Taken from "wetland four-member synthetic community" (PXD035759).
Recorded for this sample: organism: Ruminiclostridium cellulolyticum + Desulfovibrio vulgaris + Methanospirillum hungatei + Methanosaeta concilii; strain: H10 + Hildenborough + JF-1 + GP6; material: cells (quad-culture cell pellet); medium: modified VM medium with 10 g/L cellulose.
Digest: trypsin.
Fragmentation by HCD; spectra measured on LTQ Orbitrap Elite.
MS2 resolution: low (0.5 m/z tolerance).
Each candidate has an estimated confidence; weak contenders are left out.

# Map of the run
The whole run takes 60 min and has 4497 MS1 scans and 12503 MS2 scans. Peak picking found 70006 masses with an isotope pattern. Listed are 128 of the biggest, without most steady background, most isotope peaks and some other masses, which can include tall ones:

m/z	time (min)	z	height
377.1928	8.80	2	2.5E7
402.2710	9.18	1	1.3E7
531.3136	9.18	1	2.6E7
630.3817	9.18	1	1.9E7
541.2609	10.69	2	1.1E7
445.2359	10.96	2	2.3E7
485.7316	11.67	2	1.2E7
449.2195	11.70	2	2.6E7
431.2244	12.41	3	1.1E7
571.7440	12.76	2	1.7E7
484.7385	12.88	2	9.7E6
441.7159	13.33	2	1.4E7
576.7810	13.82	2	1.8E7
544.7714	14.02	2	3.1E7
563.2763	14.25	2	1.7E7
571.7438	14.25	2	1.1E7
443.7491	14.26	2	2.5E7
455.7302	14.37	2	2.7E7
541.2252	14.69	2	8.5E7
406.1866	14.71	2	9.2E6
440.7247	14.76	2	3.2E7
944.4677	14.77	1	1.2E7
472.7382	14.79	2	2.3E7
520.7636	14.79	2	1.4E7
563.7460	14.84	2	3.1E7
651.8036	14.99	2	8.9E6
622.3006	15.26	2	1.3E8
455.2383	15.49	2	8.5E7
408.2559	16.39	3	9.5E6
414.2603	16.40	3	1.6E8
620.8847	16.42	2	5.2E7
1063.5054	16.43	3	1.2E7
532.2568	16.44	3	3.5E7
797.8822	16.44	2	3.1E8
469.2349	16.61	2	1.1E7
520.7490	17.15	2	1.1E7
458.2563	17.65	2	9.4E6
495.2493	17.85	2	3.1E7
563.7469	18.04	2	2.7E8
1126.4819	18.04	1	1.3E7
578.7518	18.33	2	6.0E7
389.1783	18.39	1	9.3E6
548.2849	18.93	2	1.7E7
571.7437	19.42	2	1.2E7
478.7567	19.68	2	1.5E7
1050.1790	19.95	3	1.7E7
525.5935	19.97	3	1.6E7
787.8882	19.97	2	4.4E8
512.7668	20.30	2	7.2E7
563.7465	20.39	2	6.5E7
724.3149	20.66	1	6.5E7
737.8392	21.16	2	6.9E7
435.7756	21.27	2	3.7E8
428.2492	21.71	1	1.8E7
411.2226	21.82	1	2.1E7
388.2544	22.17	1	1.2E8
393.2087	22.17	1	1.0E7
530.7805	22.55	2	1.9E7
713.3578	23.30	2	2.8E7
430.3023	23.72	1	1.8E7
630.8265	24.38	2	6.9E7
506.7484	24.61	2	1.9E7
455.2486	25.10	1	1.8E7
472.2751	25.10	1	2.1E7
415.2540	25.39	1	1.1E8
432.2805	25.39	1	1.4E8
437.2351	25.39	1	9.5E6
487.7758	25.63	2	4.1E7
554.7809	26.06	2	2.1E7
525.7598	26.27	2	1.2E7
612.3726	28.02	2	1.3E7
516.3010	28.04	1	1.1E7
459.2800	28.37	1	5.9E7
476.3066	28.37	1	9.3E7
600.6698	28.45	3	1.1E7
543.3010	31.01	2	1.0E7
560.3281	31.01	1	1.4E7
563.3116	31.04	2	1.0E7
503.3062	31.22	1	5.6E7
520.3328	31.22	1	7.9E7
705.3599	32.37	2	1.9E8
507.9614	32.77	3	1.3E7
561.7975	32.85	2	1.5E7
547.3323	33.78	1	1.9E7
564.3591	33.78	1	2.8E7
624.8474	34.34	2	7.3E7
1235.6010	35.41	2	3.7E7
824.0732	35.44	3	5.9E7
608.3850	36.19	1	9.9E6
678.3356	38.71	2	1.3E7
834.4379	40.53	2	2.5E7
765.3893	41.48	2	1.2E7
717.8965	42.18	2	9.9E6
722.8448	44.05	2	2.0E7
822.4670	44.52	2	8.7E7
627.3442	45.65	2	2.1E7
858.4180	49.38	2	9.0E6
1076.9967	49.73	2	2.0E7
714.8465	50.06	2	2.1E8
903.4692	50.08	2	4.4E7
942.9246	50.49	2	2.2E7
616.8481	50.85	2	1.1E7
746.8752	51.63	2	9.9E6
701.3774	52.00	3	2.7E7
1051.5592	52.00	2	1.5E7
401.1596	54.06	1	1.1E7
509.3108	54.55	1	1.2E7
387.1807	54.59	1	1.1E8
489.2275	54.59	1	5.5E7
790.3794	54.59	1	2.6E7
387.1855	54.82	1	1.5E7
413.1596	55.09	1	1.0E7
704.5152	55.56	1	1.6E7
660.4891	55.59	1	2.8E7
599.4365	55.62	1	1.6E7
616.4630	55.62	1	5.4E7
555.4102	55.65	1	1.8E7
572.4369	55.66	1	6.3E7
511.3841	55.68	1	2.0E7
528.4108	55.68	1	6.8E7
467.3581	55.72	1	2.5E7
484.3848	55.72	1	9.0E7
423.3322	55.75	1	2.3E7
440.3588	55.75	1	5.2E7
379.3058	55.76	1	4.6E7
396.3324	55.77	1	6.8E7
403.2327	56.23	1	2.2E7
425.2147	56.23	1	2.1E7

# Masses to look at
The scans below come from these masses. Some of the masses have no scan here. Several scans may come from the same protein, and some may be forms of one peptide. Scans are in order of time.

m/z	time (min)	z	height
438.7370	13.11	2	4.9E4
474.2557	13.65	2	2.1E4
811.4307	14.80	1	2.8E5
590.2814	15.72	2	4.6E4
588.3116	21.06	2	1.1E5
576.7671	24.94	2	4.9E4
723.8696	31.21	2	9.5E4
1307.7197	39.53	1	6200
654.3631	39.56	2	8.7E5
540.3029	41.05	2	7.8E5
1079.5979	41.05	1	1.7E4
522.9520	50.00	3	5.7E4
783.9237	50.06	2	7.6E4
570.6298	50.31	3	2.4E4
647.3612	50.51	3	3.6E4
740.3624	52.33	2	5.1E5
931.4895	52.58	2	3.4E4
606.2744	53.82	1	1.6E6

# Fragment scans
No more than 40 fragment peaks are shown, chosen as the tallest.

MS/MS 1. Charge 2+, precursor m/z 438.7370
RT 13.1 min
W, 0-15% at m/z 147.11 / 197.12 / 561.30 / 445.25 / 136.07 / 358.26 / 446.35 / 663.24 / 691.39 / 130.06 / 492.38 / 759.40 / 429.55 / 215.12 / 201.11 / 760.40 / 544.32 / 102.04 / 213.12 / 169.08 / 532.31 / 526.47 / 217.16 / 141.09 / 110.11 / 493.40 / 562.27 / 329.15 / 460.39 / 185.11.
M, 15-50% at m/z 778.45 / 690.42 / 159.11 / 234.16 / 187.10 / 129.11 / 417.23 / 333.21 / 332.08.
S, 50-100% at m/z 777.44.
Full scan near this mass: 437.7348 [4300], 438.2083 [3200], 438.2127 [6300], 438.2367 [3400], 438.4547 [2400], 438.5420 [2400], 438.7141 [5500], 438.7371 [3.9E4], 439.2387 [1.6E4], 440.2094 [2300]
Ranking:
1. VSEDIVSK (99%)
From: Thioredoxin-like fold domain-containing protein (Ccel_1243, B8I0M4)
Assigned peaks: 129.11 is y(1)-H2O, 147.11 is y(1), 159.11 is a(2), 169.08 is b(2)-H2O, 187.10 is b(2), 217.16 is y(2)-NH3, 234.16 is y(2), 333.21 is y(3), 429.55 is prec-H2O++, 561.30 is y(5), 562.27 is y(5) isotope, 690.42 is y(6), 691.39 is y(6) isotope, 759.40 is y(7)-H2O, 777.44 is y(7), 778.45 is y(7) isotope

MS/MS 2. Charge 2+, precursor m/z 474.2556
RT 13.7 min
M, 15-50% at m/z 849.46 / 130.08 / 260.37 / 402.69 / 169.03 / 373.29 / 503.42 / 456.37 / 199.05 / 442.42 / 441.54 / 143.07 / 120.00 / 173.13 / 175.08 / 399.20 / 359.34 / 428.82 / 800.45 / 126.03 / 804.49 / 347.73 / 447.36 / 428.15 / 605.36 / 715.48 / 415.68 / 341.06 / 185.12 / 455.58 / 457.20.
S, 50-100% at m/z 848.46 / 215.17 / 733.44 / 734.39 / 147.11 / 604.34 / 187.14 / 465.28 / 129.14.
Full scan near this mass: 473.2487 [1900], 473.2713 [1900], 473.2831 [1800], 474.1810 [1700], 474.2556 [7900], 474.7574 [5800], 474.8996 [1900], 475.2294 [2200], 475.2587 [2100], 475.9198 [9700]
Ranking:
1. VDETGSVIK (99%)
From: Penicillin-binding protein transpeptidase (Ccel_0478, B8I6G8)
Assigned peaks: 129.14 is y(1)-H2O, 147.11 is y(1), 187.14 is a(2), 215.17 is b(2), 260.37 is y(2), 359.34 is y(3), 465.28 is prec-H2O++, 503.42 is y(5), 604.34 is y(6), 605.36 is y(6) isotope, 715.48 is y(7)-H2O, 733.44 is y(7), 848.46 is y(8), 849.46 is y(8) isotope

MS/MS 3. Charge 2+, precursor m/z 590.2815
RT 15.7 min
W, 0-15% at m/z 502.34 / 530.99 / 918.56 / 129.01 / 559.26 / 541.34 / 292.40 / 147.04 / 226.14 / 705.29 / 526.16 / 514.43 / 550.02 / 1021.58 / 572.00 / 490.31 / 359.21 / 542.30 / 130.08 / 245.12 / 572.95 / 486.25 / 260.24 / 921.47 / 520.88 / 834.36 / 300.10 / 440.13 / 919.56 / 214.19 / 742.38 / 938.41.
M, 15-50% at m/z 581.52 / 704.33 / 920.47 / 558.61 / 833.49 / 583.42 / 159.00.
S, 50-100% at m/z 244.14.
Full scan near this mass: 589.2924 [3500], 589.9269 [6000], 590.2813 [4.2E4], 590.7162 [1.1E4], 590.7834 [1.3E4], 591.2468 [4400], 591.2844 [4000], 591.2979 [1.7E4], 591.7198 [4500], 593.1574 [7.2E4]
Ranking:
1. TGTSETIMDPK (99%)
From: Penicillin-binding protein transpeptidase (Ccel_0478, B8I6G8)
Assigned peaks: 129.01 is y(1)-H2O, 147.04 is y(1), 159.00 is b(2), 226.14 is y(2)-H2O, 244.14 is y(2), 260.24 is b(3), 359.21 is y(3), 490.31 is y(4), 559.26 is b(6)-H2O, 581.52 is prec-H2O++, 704.33 is y(6), 705.29 is y(6) isotope, 833.49 is y(7), 834.36 is y(7) isotope, 920.47 is y(8), 921.47 is y(8) isotope, 1021.58 is y(9)

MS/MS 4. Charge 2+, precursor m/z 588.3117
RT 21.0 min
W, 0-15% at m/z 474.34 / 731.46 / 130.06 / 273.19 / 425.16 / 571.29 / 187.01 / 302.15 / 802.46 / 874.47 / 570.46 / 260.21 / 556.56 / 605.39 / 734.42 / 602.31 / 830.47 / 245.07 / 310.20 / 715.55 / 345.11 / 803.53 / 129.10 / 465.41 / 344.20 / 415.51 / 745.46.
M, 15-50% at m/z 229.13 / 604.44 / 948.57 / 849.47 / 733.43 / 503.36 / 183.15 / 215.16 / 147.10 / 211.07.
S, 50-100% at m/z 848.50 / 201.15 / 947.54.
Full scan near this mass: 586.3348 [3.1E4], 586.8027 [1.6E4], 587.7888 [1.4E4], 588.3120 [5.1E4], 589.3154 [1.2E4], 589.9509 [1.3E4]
Relative to scan 2, this peptide measures about 228.11 Da heavier. Shared peaks include that scan's y(1), y(2), y(5), y(6), y(7) and y(8).
Ranking:
1. EVVDETGSVIK (99%)
From: Penicillin-binding protein transpeptidase (Ccel_0478, B8I6G8)
Assigned peaks: 129.10 is y(1)-H2O, 130.06 is y(1)-NH3, 147.10 is y(1), 201.15 is a(2), 211.07 is b(2)-H2O, 229.13 is b(2), 260.21 is y(2), 310.20 is b(3)-H2O, 425.16 is b(4)-H2O, 465.41 is y(9)-H2O++, 474.34 is y(9)++, 503.36 is y(5), 604.44 is y(6), 605.39 is y(6) isotope, 733.43 is y(7), 734.42 is y(7) isotope, 830.47 is y(8)-H2O, 848.50 is y(8), 849.47 is y(8) isotope, 947.54 is y(9), 948.57 is y(9) isotope

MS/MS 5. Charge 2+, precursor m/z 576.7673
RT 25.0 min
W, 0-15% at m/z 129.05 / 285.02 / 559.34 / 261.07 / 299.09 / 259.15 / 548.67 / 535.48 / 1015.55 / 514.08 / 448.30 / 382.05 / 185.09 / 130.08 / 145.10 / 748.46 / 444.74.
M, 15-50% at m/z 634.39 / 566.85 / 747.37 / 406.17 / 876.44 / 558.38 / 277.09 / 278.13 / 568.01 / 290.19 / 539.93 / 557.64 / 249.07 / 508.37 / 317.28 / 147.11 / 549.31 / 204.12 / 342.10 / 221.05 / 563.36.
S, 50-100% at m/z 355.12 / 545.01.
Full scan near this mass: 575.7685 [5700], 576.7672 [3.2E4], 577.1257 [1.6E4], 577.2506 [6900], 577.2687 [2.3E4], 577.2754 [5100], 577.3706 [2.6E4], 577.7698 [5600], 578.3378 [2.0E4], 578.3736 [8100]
Ranking:
1. M[Oxidation]EEIADGIMK (99%)
From: UDP-N-acetylmuramoyl-tripeptide--D-alanyl-D-alanine ligase (murF, B8I6H0)
Assigned peaks: 129.05 is y(1)-H2O, 147.11 is y(1), 249.07 is a(2), 259.15 is b(2)-H2O, 261.07 is y(2)-NH3, 277.09 is b(2), 278.13 is y(2), 406.17 is b(3), 448.30 is y(4), 563.36 is y(5), 634.39 is y(6), 747.37 is y(7), 748.46 is y(7) isotope, 876.44 is y(8)

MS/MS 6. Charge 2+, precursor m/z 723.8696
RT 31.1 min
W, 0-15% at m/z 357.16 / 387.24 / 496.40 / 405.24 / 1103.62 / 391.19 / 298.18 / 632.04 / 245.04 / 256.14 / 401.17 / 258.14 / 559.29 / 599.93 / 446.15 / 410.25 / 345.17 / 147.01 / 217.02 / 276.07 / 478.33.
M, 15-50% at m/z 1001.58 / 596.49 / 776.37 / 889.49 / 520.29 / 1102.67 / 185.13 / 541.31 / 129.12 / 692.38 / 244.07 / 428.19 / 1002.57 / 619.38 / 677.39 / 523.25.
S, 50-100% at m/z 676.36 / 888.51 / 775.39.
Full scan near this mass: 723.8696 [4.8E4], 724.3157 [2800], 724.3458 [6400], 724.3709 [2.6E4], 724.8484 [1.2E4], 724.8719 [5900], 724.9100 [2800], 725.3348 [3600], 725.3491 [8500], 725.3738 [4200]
Ranking:
1. AGN[Deamidated]TTLLVGVDEEK (90%)
From: Nitrogen regulatory protein P-II (Ccel_0157, B8I4J1)
Assigned peaks: 129.12 is b(2), 147.01 is y(1), 244.07 is b(3), 258.14 is y(2)-H2O, 276.07 is y(2), 345.17 is b(4), 387.24 is y(3)-H2O, 405.24 is y(3), 428.19 is b(5)-H2O, 446.15 is b(5), 520.29 is y(4), 541.31 is b(6)-H2O, 559.29 is b(6), 619.38 is y(5), 676.36 is y(6), 677.39 is y(6) isotope, 775.39 is y(7), 776.37 is y(7) isotope, 888.51 is y(8), 889.49 is y(8) isotope, 1001.58 is y(9), 1002.57 is y(9) isotope, 1102.67 is y(10), 1103.62 is y(10) isotope

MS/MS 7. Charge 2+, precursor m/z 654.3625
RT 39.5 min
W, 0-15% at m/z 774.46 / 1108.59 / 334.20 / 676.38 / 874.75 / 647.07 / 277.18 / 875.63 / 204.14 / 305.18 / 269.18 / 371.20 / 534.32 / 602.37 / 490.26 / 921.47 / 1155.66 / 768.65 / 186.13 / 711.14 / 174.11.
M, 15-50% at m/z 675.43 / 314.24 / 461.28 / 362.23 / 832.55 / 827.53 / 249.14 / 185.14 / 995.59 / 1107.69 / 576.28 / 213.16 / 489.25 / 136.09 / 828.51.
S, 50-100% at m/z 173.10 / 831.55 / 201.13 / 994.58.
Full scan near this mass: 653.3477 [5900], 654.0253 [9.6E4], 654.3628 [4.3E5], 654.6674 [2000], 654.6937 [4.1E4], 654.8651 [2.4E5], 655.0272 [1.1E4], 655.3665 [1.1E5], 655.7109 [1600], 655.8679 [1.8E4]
Ranking:
1. SILYGVVDVGTGK (99%)
From: Penicillin-binding protein transpeptidase (Ccel_0478, B8I6G8)
Assigned peaks: 136.09 is immonium Y, 173.10 is a(2), 201.13 is b(2), 204.14 is y(2), 305.18 is y(3), 314.24 is b(3), 362.23 is y(4), 461.28 is y(5), 534.32 is b(5), 576.28 is y(6), 675.43 is y(7), 676.38 is y(7) isotope, 774.46 is y(8), 831.55 is y(9), 832.55 is y(9) isotope, 994.58 is y(10), 995.59 is y(10) isotope, 1107.69 is y(11), 1108.59 is y(11) isotope

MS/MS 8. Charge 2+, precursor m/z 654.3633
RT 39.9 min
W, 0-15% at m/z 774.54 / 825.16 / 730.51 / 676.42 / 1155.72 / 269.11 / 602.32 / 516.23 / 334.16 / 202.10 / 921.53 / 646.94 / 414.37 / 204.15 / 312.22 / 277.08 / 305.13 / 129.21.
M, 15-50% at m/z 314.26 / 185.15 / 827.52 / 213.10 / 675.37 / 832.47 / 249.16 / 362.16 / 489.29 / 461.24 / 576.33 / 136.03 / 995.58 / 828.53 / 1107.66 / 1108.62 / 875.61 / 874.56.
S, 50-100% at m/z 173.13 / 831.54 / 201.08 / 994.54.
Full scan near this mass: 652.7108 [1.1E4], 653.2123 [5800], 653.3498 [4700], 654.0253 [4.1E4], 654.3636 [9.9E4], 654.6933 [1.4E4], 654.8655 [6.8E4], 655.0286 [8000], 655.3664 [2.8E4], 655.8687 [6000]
Same precursor as scan 7 and at about the same time. Shared peaks include scan 7's y(4), y(5), y(6), y(7), y(8), y(9), y(10) and y(11).
Ranking:
1. SILYGVVDVGTGK (99%)
From: Penicillin-binding protein transpeptidase (Ccel_0478, B8I6G8)
Assigned peaks: 129.21 is y(1)-H2O, 136.03 is immonium Y, 173.13 is a(2), 201.08 is b(2), 204.15 is y(2), 305.13 is y(3), 314.26 is b(3), 362.16 is y(4), 461.24 is y(5), 516.23 is b(5)-H2O, 576.33 is y(6), 675.37 is y(7), 676.42 is y(7) isotope, 774.54 is y(8), 831.54 is y(9), 832.47 is y(9) isotope, 994.54 is y(10), 995.58 is y(10) isotope, 1107.66 is y(11), 1108.62 is y(11) isotope

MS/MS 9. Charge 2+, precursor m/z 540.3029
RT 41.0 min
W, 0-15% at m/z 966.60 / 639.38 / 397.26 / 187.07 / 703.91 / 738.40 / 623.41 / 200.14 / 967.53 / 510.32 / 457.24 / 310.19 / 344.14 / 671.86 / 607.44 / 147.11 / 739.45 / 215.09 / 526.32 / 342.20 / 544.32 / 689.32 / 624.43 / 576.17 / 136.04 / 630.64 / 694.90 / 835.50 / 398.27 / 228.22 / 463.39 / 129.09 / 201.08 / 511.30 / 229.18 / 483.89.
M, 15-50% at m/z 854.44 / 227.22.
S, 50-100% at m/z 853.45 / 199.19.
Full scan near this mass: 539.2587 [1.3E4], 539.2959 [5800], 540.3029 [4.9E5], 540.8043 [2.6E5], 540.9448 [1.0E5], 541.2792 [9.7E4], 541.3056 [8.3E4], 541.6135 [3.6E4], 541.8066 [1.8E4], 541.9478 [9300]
Ranking:
1. LIDDILSYK (99%)
From: Penicillin-binding protein transpeptidase (Ccel_0478, B8I6G8)
Assigned peaks: 129.09 is y(1)-H2O, 136.04 is immonium Y, 147.11 is y(1), 199.19 is a(2), 227.22 is b(2), 310.19 is y(2), 342.20 is b(3), 397.26 is y(3), 398.27 is y(3) isotope, 457.24 is b(4), 510.32 is y(4), 511.30 is y(4) isotope, 623.41 is y(5), 624.43 is y(5) isotope, 738.40 is y(6), 739.45 is y(6) isotope, 853.45 is y(7), 854.44 is y(7) isotope, 966.60 is y(8), 967.53 is y(8) isotope

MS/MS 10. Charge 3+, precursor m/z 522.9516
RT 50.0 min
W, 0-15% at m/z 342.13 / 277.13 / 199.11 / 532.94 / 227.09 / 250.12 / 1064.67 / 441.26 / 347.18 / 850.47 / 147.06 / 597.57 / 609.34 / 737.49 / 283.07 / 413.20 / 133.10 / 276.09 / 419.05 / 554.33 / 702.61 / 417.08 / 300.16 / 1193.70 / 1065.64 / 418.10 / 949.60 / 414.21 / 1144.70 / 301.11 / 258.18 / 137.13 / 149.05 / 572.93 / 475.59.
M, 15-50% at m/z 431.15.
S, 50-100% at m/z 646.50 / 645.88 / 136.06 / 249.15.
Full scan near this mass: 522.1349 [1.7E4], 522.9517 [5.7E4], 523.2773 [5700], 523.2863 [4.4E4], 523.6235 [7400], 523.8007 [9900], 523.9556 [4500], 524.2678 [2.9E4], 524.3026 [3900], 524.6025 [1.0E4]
Ranking:
1. YLPEDVLKYVAEK (99%)
From: NADH dehydrogenase (Ubiquinone) 24 kDa subunit (Ccel_2305, B8I4Y8)
Assigned peaks: 136.06 is immonium Y, 147.06 is y(1), 249.15 is a(2), 258.18 is y(2)-H2O, 276.09 is y(2), 277.13 is b(2), 347.18 is y(3), 431.15 is y(11)+++, 532.94 is y(9)++, 597.57 is y(10)++, 609.34 is y(5), 645.88 is y(11)++, 646.50 is b(11)++, 737.49 is y(6), 850.47 is y(7), 949.60 is y(8), 1064.67 is y(9), 1065.64 is y(9) isotope, 1193.70 is y(10)

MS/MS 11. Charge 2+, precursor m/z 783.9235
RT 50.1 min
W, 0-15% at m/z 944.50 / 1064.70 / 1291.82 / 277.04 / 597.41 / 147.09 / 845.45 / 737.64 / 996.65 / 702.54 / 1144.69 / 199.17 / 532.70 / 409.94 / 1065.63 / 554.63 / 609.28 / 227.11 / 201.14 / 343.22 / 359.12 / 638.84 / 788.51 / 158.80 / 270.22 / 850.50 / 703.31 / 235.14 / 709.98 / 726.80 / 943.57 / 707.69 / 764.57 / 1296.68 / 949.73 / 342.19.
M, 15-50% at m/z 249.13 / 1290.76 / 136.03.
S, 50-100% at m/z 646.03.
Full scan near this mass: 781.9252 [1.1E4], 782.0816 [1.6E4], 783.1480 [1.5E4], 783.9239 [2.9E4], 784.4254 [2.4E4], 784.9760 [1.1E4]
The same neutral mass as scan 10, in a different charge state and at about the same time. Shared peaks include scan 10's y(5), y(6), y(7), y(8), y(9), y(9)++, y(10)++ and y(11)++.
Ranking:
1. YLPEDVLKYVAEK (99%)
From: NADH dehydrogenase (Ubiquinone) 24 kDa subunit (Ccel_2305, B8I4Y8)
Assigned peaks: 147.09 is y(1), 249.13 is a(2), 277.04 is b(2), 532.70 is y(9)++, 597.41 is y(10)++, 609.28 is y(5), 646.03 is y(11)++, 702.54 is y(12)++, 737.64 is y(6), 850.50 is y(7), 949.73 is y(8), 1064.70 is y(9), 1065.63 is y(9) isotope, 1290.76 is y(11)

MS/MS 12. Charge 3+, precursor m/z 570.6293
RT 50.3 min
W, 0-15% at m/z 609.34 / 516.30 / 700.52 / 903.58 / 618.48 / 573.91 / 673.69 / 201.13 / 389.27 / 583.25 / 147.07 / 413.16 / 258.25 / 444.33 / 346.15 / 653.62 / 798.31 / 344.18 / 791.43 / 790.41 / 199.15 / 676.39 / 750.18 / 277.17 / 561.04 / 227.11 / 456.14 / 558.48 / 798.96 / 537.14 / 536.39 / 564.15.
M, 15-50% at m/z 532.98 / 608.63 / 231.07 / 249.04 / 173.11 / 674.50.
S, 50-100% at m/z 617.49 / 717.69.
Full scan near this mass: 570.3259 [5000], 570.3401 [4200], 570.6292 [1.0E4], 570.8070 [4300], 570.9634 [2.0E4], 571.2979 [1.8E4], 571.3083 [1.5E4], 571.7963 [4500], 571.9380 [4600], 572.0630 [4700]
Ranking:
1. EFSISDKLNTWLEK (99%)
From: Uncharacterized protein (Ccel_1637, B8I2J5)
Assigned peaks: 147.07 is y(1), 249.04 is a(2), 258.25 is y(2)-H2O, 277.17 is b(2), 346.15 is b(3)-H2O, 389.27 is y(3), 516.30 is y(8)++, 536.39 is a(5), 564.15 is b(5), 573.91 is y(9)++, 617.49 is y(10)++, 673.69 is y(11)++, 676.39 is y(5), 717.69 is y(12)++, 790.41 is y(6), 903.58 is y(7)

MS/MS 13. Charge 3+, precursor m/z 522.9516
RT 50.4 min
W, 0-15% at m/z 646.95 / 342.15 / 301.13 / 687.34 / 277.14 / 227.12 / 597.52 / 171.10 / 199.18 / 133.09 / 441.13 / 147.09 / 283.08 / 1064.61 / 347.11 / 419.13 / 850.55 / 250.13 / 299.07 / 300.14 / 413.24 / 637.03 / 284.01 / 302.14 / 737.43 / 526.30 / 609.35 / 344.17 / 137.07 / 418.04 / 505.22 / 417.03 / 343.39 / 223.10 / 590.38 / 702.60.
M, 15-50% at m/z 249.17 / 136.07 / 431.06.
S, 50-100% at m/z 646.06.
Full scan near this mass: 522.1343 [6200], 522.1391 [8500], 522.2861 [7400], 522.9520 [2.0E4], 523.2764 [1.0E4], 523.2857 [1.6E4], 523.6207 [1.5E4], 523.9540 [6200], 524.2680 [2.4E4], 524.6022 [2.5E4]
The same precursor as scan 10 and at about the same time. Shared peaks include that scan's y(3), y(5), y(6), y(7), y(9), y(10)++, y(11)++ and y(11)+++.
Ranking:
1. YLPEDVLKYVAEK (99%)
From: NADH dehydrogenase (Ubiquinone) 24 kDa subunit (Ccel_2305, B8I4Y8)
Assigned peaks: 136.07 is immonium Y, 147.09 is y(1), 249.17 is a(2), 277.14 is b(2), 347.11 is y(3), 431.06 is y(11)+++, 597.52 is y(10)++, 609.35 is y(5), 646.06 is y(11)++, 737.43 is y(6), 850.55 is y(7), 1064.61 is y(9)

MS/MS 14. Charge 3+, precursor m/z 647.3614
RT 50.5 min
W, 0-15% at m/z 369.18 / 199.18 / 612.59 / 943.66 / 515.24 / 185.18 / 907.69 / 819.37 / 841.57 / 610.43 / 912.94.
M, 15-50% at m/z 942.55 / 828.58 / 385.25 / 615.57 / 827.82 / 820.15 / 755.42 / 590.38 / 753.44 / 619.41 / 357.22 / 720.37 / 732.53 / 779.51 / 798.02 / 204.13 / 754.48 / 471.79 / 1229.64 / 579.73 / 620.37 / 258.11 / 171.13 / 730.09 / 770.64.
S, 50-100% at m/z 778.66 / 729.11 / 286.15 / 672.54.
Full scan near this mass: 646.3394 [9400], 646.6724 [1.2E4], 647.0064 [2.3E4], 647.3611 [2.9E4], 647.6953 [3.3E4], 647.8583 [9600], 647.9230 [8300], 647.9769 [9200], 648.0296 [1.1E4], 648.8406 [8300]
Ranking:
1. DGLVVLNGDDPLLSSLKGK (99%)
From: UDP-N-acetylmuramoyl-tripeptide--D-alanyl-D-alanine ligase (murF, B8I6H0)
Assigned peaks: 204.13 is y(2), 258.11 is a(3), 286.15 is b(3), 357.22 is a(4), 385.25 is b(4), 471.79 is y(9)++, 515.24 is y(5)-NH3, 590.38 is y(17)+++, 615.57 is y(12)++, 619.41 is y(6), 672.54 is y(13)++, 720.37 is y(14)-NH3++ or y(14)-H2O++, 729.11 is y(14)++, 732.53 is y(7), 778.66 is y(15)++, 827.82 is y(16)++, 912.94 is y(18)++, 942.55 is y(9), 943.66 is y(9) isotope, 1229.64 is y(12)

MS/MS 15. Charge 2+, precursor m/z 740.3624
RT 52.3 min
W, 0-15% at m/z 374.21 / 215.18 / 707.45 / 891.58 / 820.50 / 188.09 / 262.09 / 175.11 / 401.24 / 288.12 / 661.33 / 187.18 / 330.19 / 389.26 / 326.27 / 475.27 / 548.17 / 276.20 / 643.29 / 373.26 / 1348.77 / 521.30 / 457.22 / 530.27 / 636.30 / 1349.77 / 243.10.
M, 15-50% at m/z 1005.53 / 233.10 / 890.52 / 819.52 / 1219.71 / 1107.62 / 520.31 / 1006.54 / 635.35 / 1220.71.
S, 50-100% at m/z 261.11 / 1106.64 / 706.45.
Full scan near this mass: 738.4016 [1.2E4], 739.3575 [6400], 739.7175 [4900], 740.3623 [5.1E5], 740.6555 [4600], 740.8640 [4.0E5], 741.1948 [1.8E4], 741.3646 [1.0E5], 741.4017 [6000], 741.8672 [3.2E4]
Ranking: unassigned

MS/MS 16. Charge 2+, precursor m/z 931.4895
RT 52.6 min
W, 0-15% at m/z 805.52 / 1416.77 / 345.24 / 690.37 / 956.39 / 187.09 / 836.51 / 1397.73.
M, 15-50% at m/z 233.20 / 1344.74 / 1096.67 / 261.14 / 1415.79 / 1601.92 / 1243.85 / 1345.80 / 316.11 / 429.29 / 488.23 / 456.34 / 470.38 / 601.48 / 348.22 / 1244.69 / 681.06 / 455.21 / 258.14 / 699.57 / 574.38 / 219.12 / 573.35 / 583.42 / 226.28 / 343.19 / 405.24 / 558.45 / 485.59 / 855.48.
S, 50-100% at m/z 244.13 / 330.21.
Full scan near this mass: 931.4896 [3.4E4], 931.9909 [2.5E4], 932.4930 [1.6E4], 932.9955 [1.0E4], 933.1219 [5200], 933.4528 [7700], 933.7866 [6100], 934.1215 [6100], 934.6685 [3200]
Ranking:
1. IFSVATFYENFSLVPK (99%)
From: NADH dehydrogenase (Ubiquinone) 24 kDa subunit (Ccel_2305, B8I4Y8)
Assigned peaks: 226.28 is y(2)-H2O, 233.20 is a(2), 244.13 is y(2), 261.14 is b(2), 330.21 is b(3)-H2O, 343.19 is y(3), 348.22 is b(3), 429.29 is b(4)-H2O, 456.34 is y(4), 601.48 is b(6)-H2O, 690.37 is y(6), 699.57 is y(12)-H2O++, 1096.67 is y(9), 1243.85 is y(10), 1244.69 is y(10) isotope, 1344.74 is y(11), 1345.80 is y(11) isotope, 1397.73 is y(12)-H2O, 1415.79 is y(12), 1416.77 is y(12) isotope, 1601.92 is y(14)

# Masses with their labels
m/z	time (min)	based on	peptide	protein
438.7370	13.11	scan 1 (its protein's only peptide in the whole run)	VSEDIVSK	Thioredoxin-like fold domain-containing protein (B8I0M4) (rests on one peptide)
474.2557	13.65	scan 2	VDETGSVIK	Penicillin-binding protein transpeptidase (B8I6G8)
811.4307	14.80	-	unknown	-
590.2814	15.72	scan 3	TGTSETIMDPK	Penicillin-binding protein transpeptidase (B8I6G8)
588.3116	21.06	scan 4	EVVDETGSVIK	Penicillin-binding protein transpeptidase (B8I6G8)
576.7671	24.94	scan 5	M[Oxidation]EEIADGIMK	murF
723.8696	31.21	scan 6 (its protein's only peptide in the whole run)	AGN[Deamidated]TTLLVGVDEEK	Nitrogen regulatory protein P-II (B8I4J1) (rests on one peptide)
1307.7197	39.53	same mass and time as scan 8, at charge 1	SILYGVVDVGTGK	Penicillin-binding protein transpeptidase (B8I6G8)
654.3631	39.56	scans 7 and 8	SILYGVVDVGTGK	Penicillin-binding protein transpeptidase (B8I6G8)
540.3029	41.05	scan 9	LIDDILSYK	Penicillin-binding protein transpeptidase (B8I6G8)
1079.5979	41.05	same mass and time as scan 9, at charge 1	LIDDILSYK	Penicillin-binding protein transpeptidase (B8I6G8)
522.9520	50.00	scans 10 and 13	YLPEDVLKYVAEK	NADH dehydrogenase (Ubiquinone) 24 kDa subunit (B8I4Y8)
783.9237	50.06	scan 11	YLPEDVLKYVAEK	NADH dehydrogenase (Ubiquinone) 24 kDa subunit (B8I4Y8)
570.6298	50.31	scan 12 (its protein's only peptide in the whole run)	EFSISDKLNTWLEK	Uncharacterized protein (B8I2J5) (rests on one peptide)
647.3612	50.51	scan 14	DGLVVLNGDDPLLSSLKGK	murF
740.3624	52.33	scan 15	unknown	-
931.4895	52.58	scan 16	IFSVATFYENFSLVPK	NADH dehydrogenase (Ubiquinone) 24 kDa subunit (B8I4Y8)
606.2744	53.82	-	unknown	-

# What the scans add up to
- Scans 2, 3, 4, 7, 8 and 9: 5 peptides of Penicillin-binding protein transpeptidase (Ccel_0478, B8I6G8). These scans cover residues 461-471, 492-504, 517-527 and 582-590 of its 734 residues.
- Scans 5 and 14: 2 peptides of UDP-N-acetylmuramoyl-tripeptide--D-alanyl-D-alanine ligase (murF, B8I6H0). These scans cover residues 216-234 and 448-457 of its 459 residues.
- Scans 10, 11, 13 and 16: 2 peptides of NADH dehydrogenase (Ubiquinone) 24 kDa subunit (Ccel_2305, B8I4Y8). These scans cover residues 36-48 and 56-71 of its 157 residues.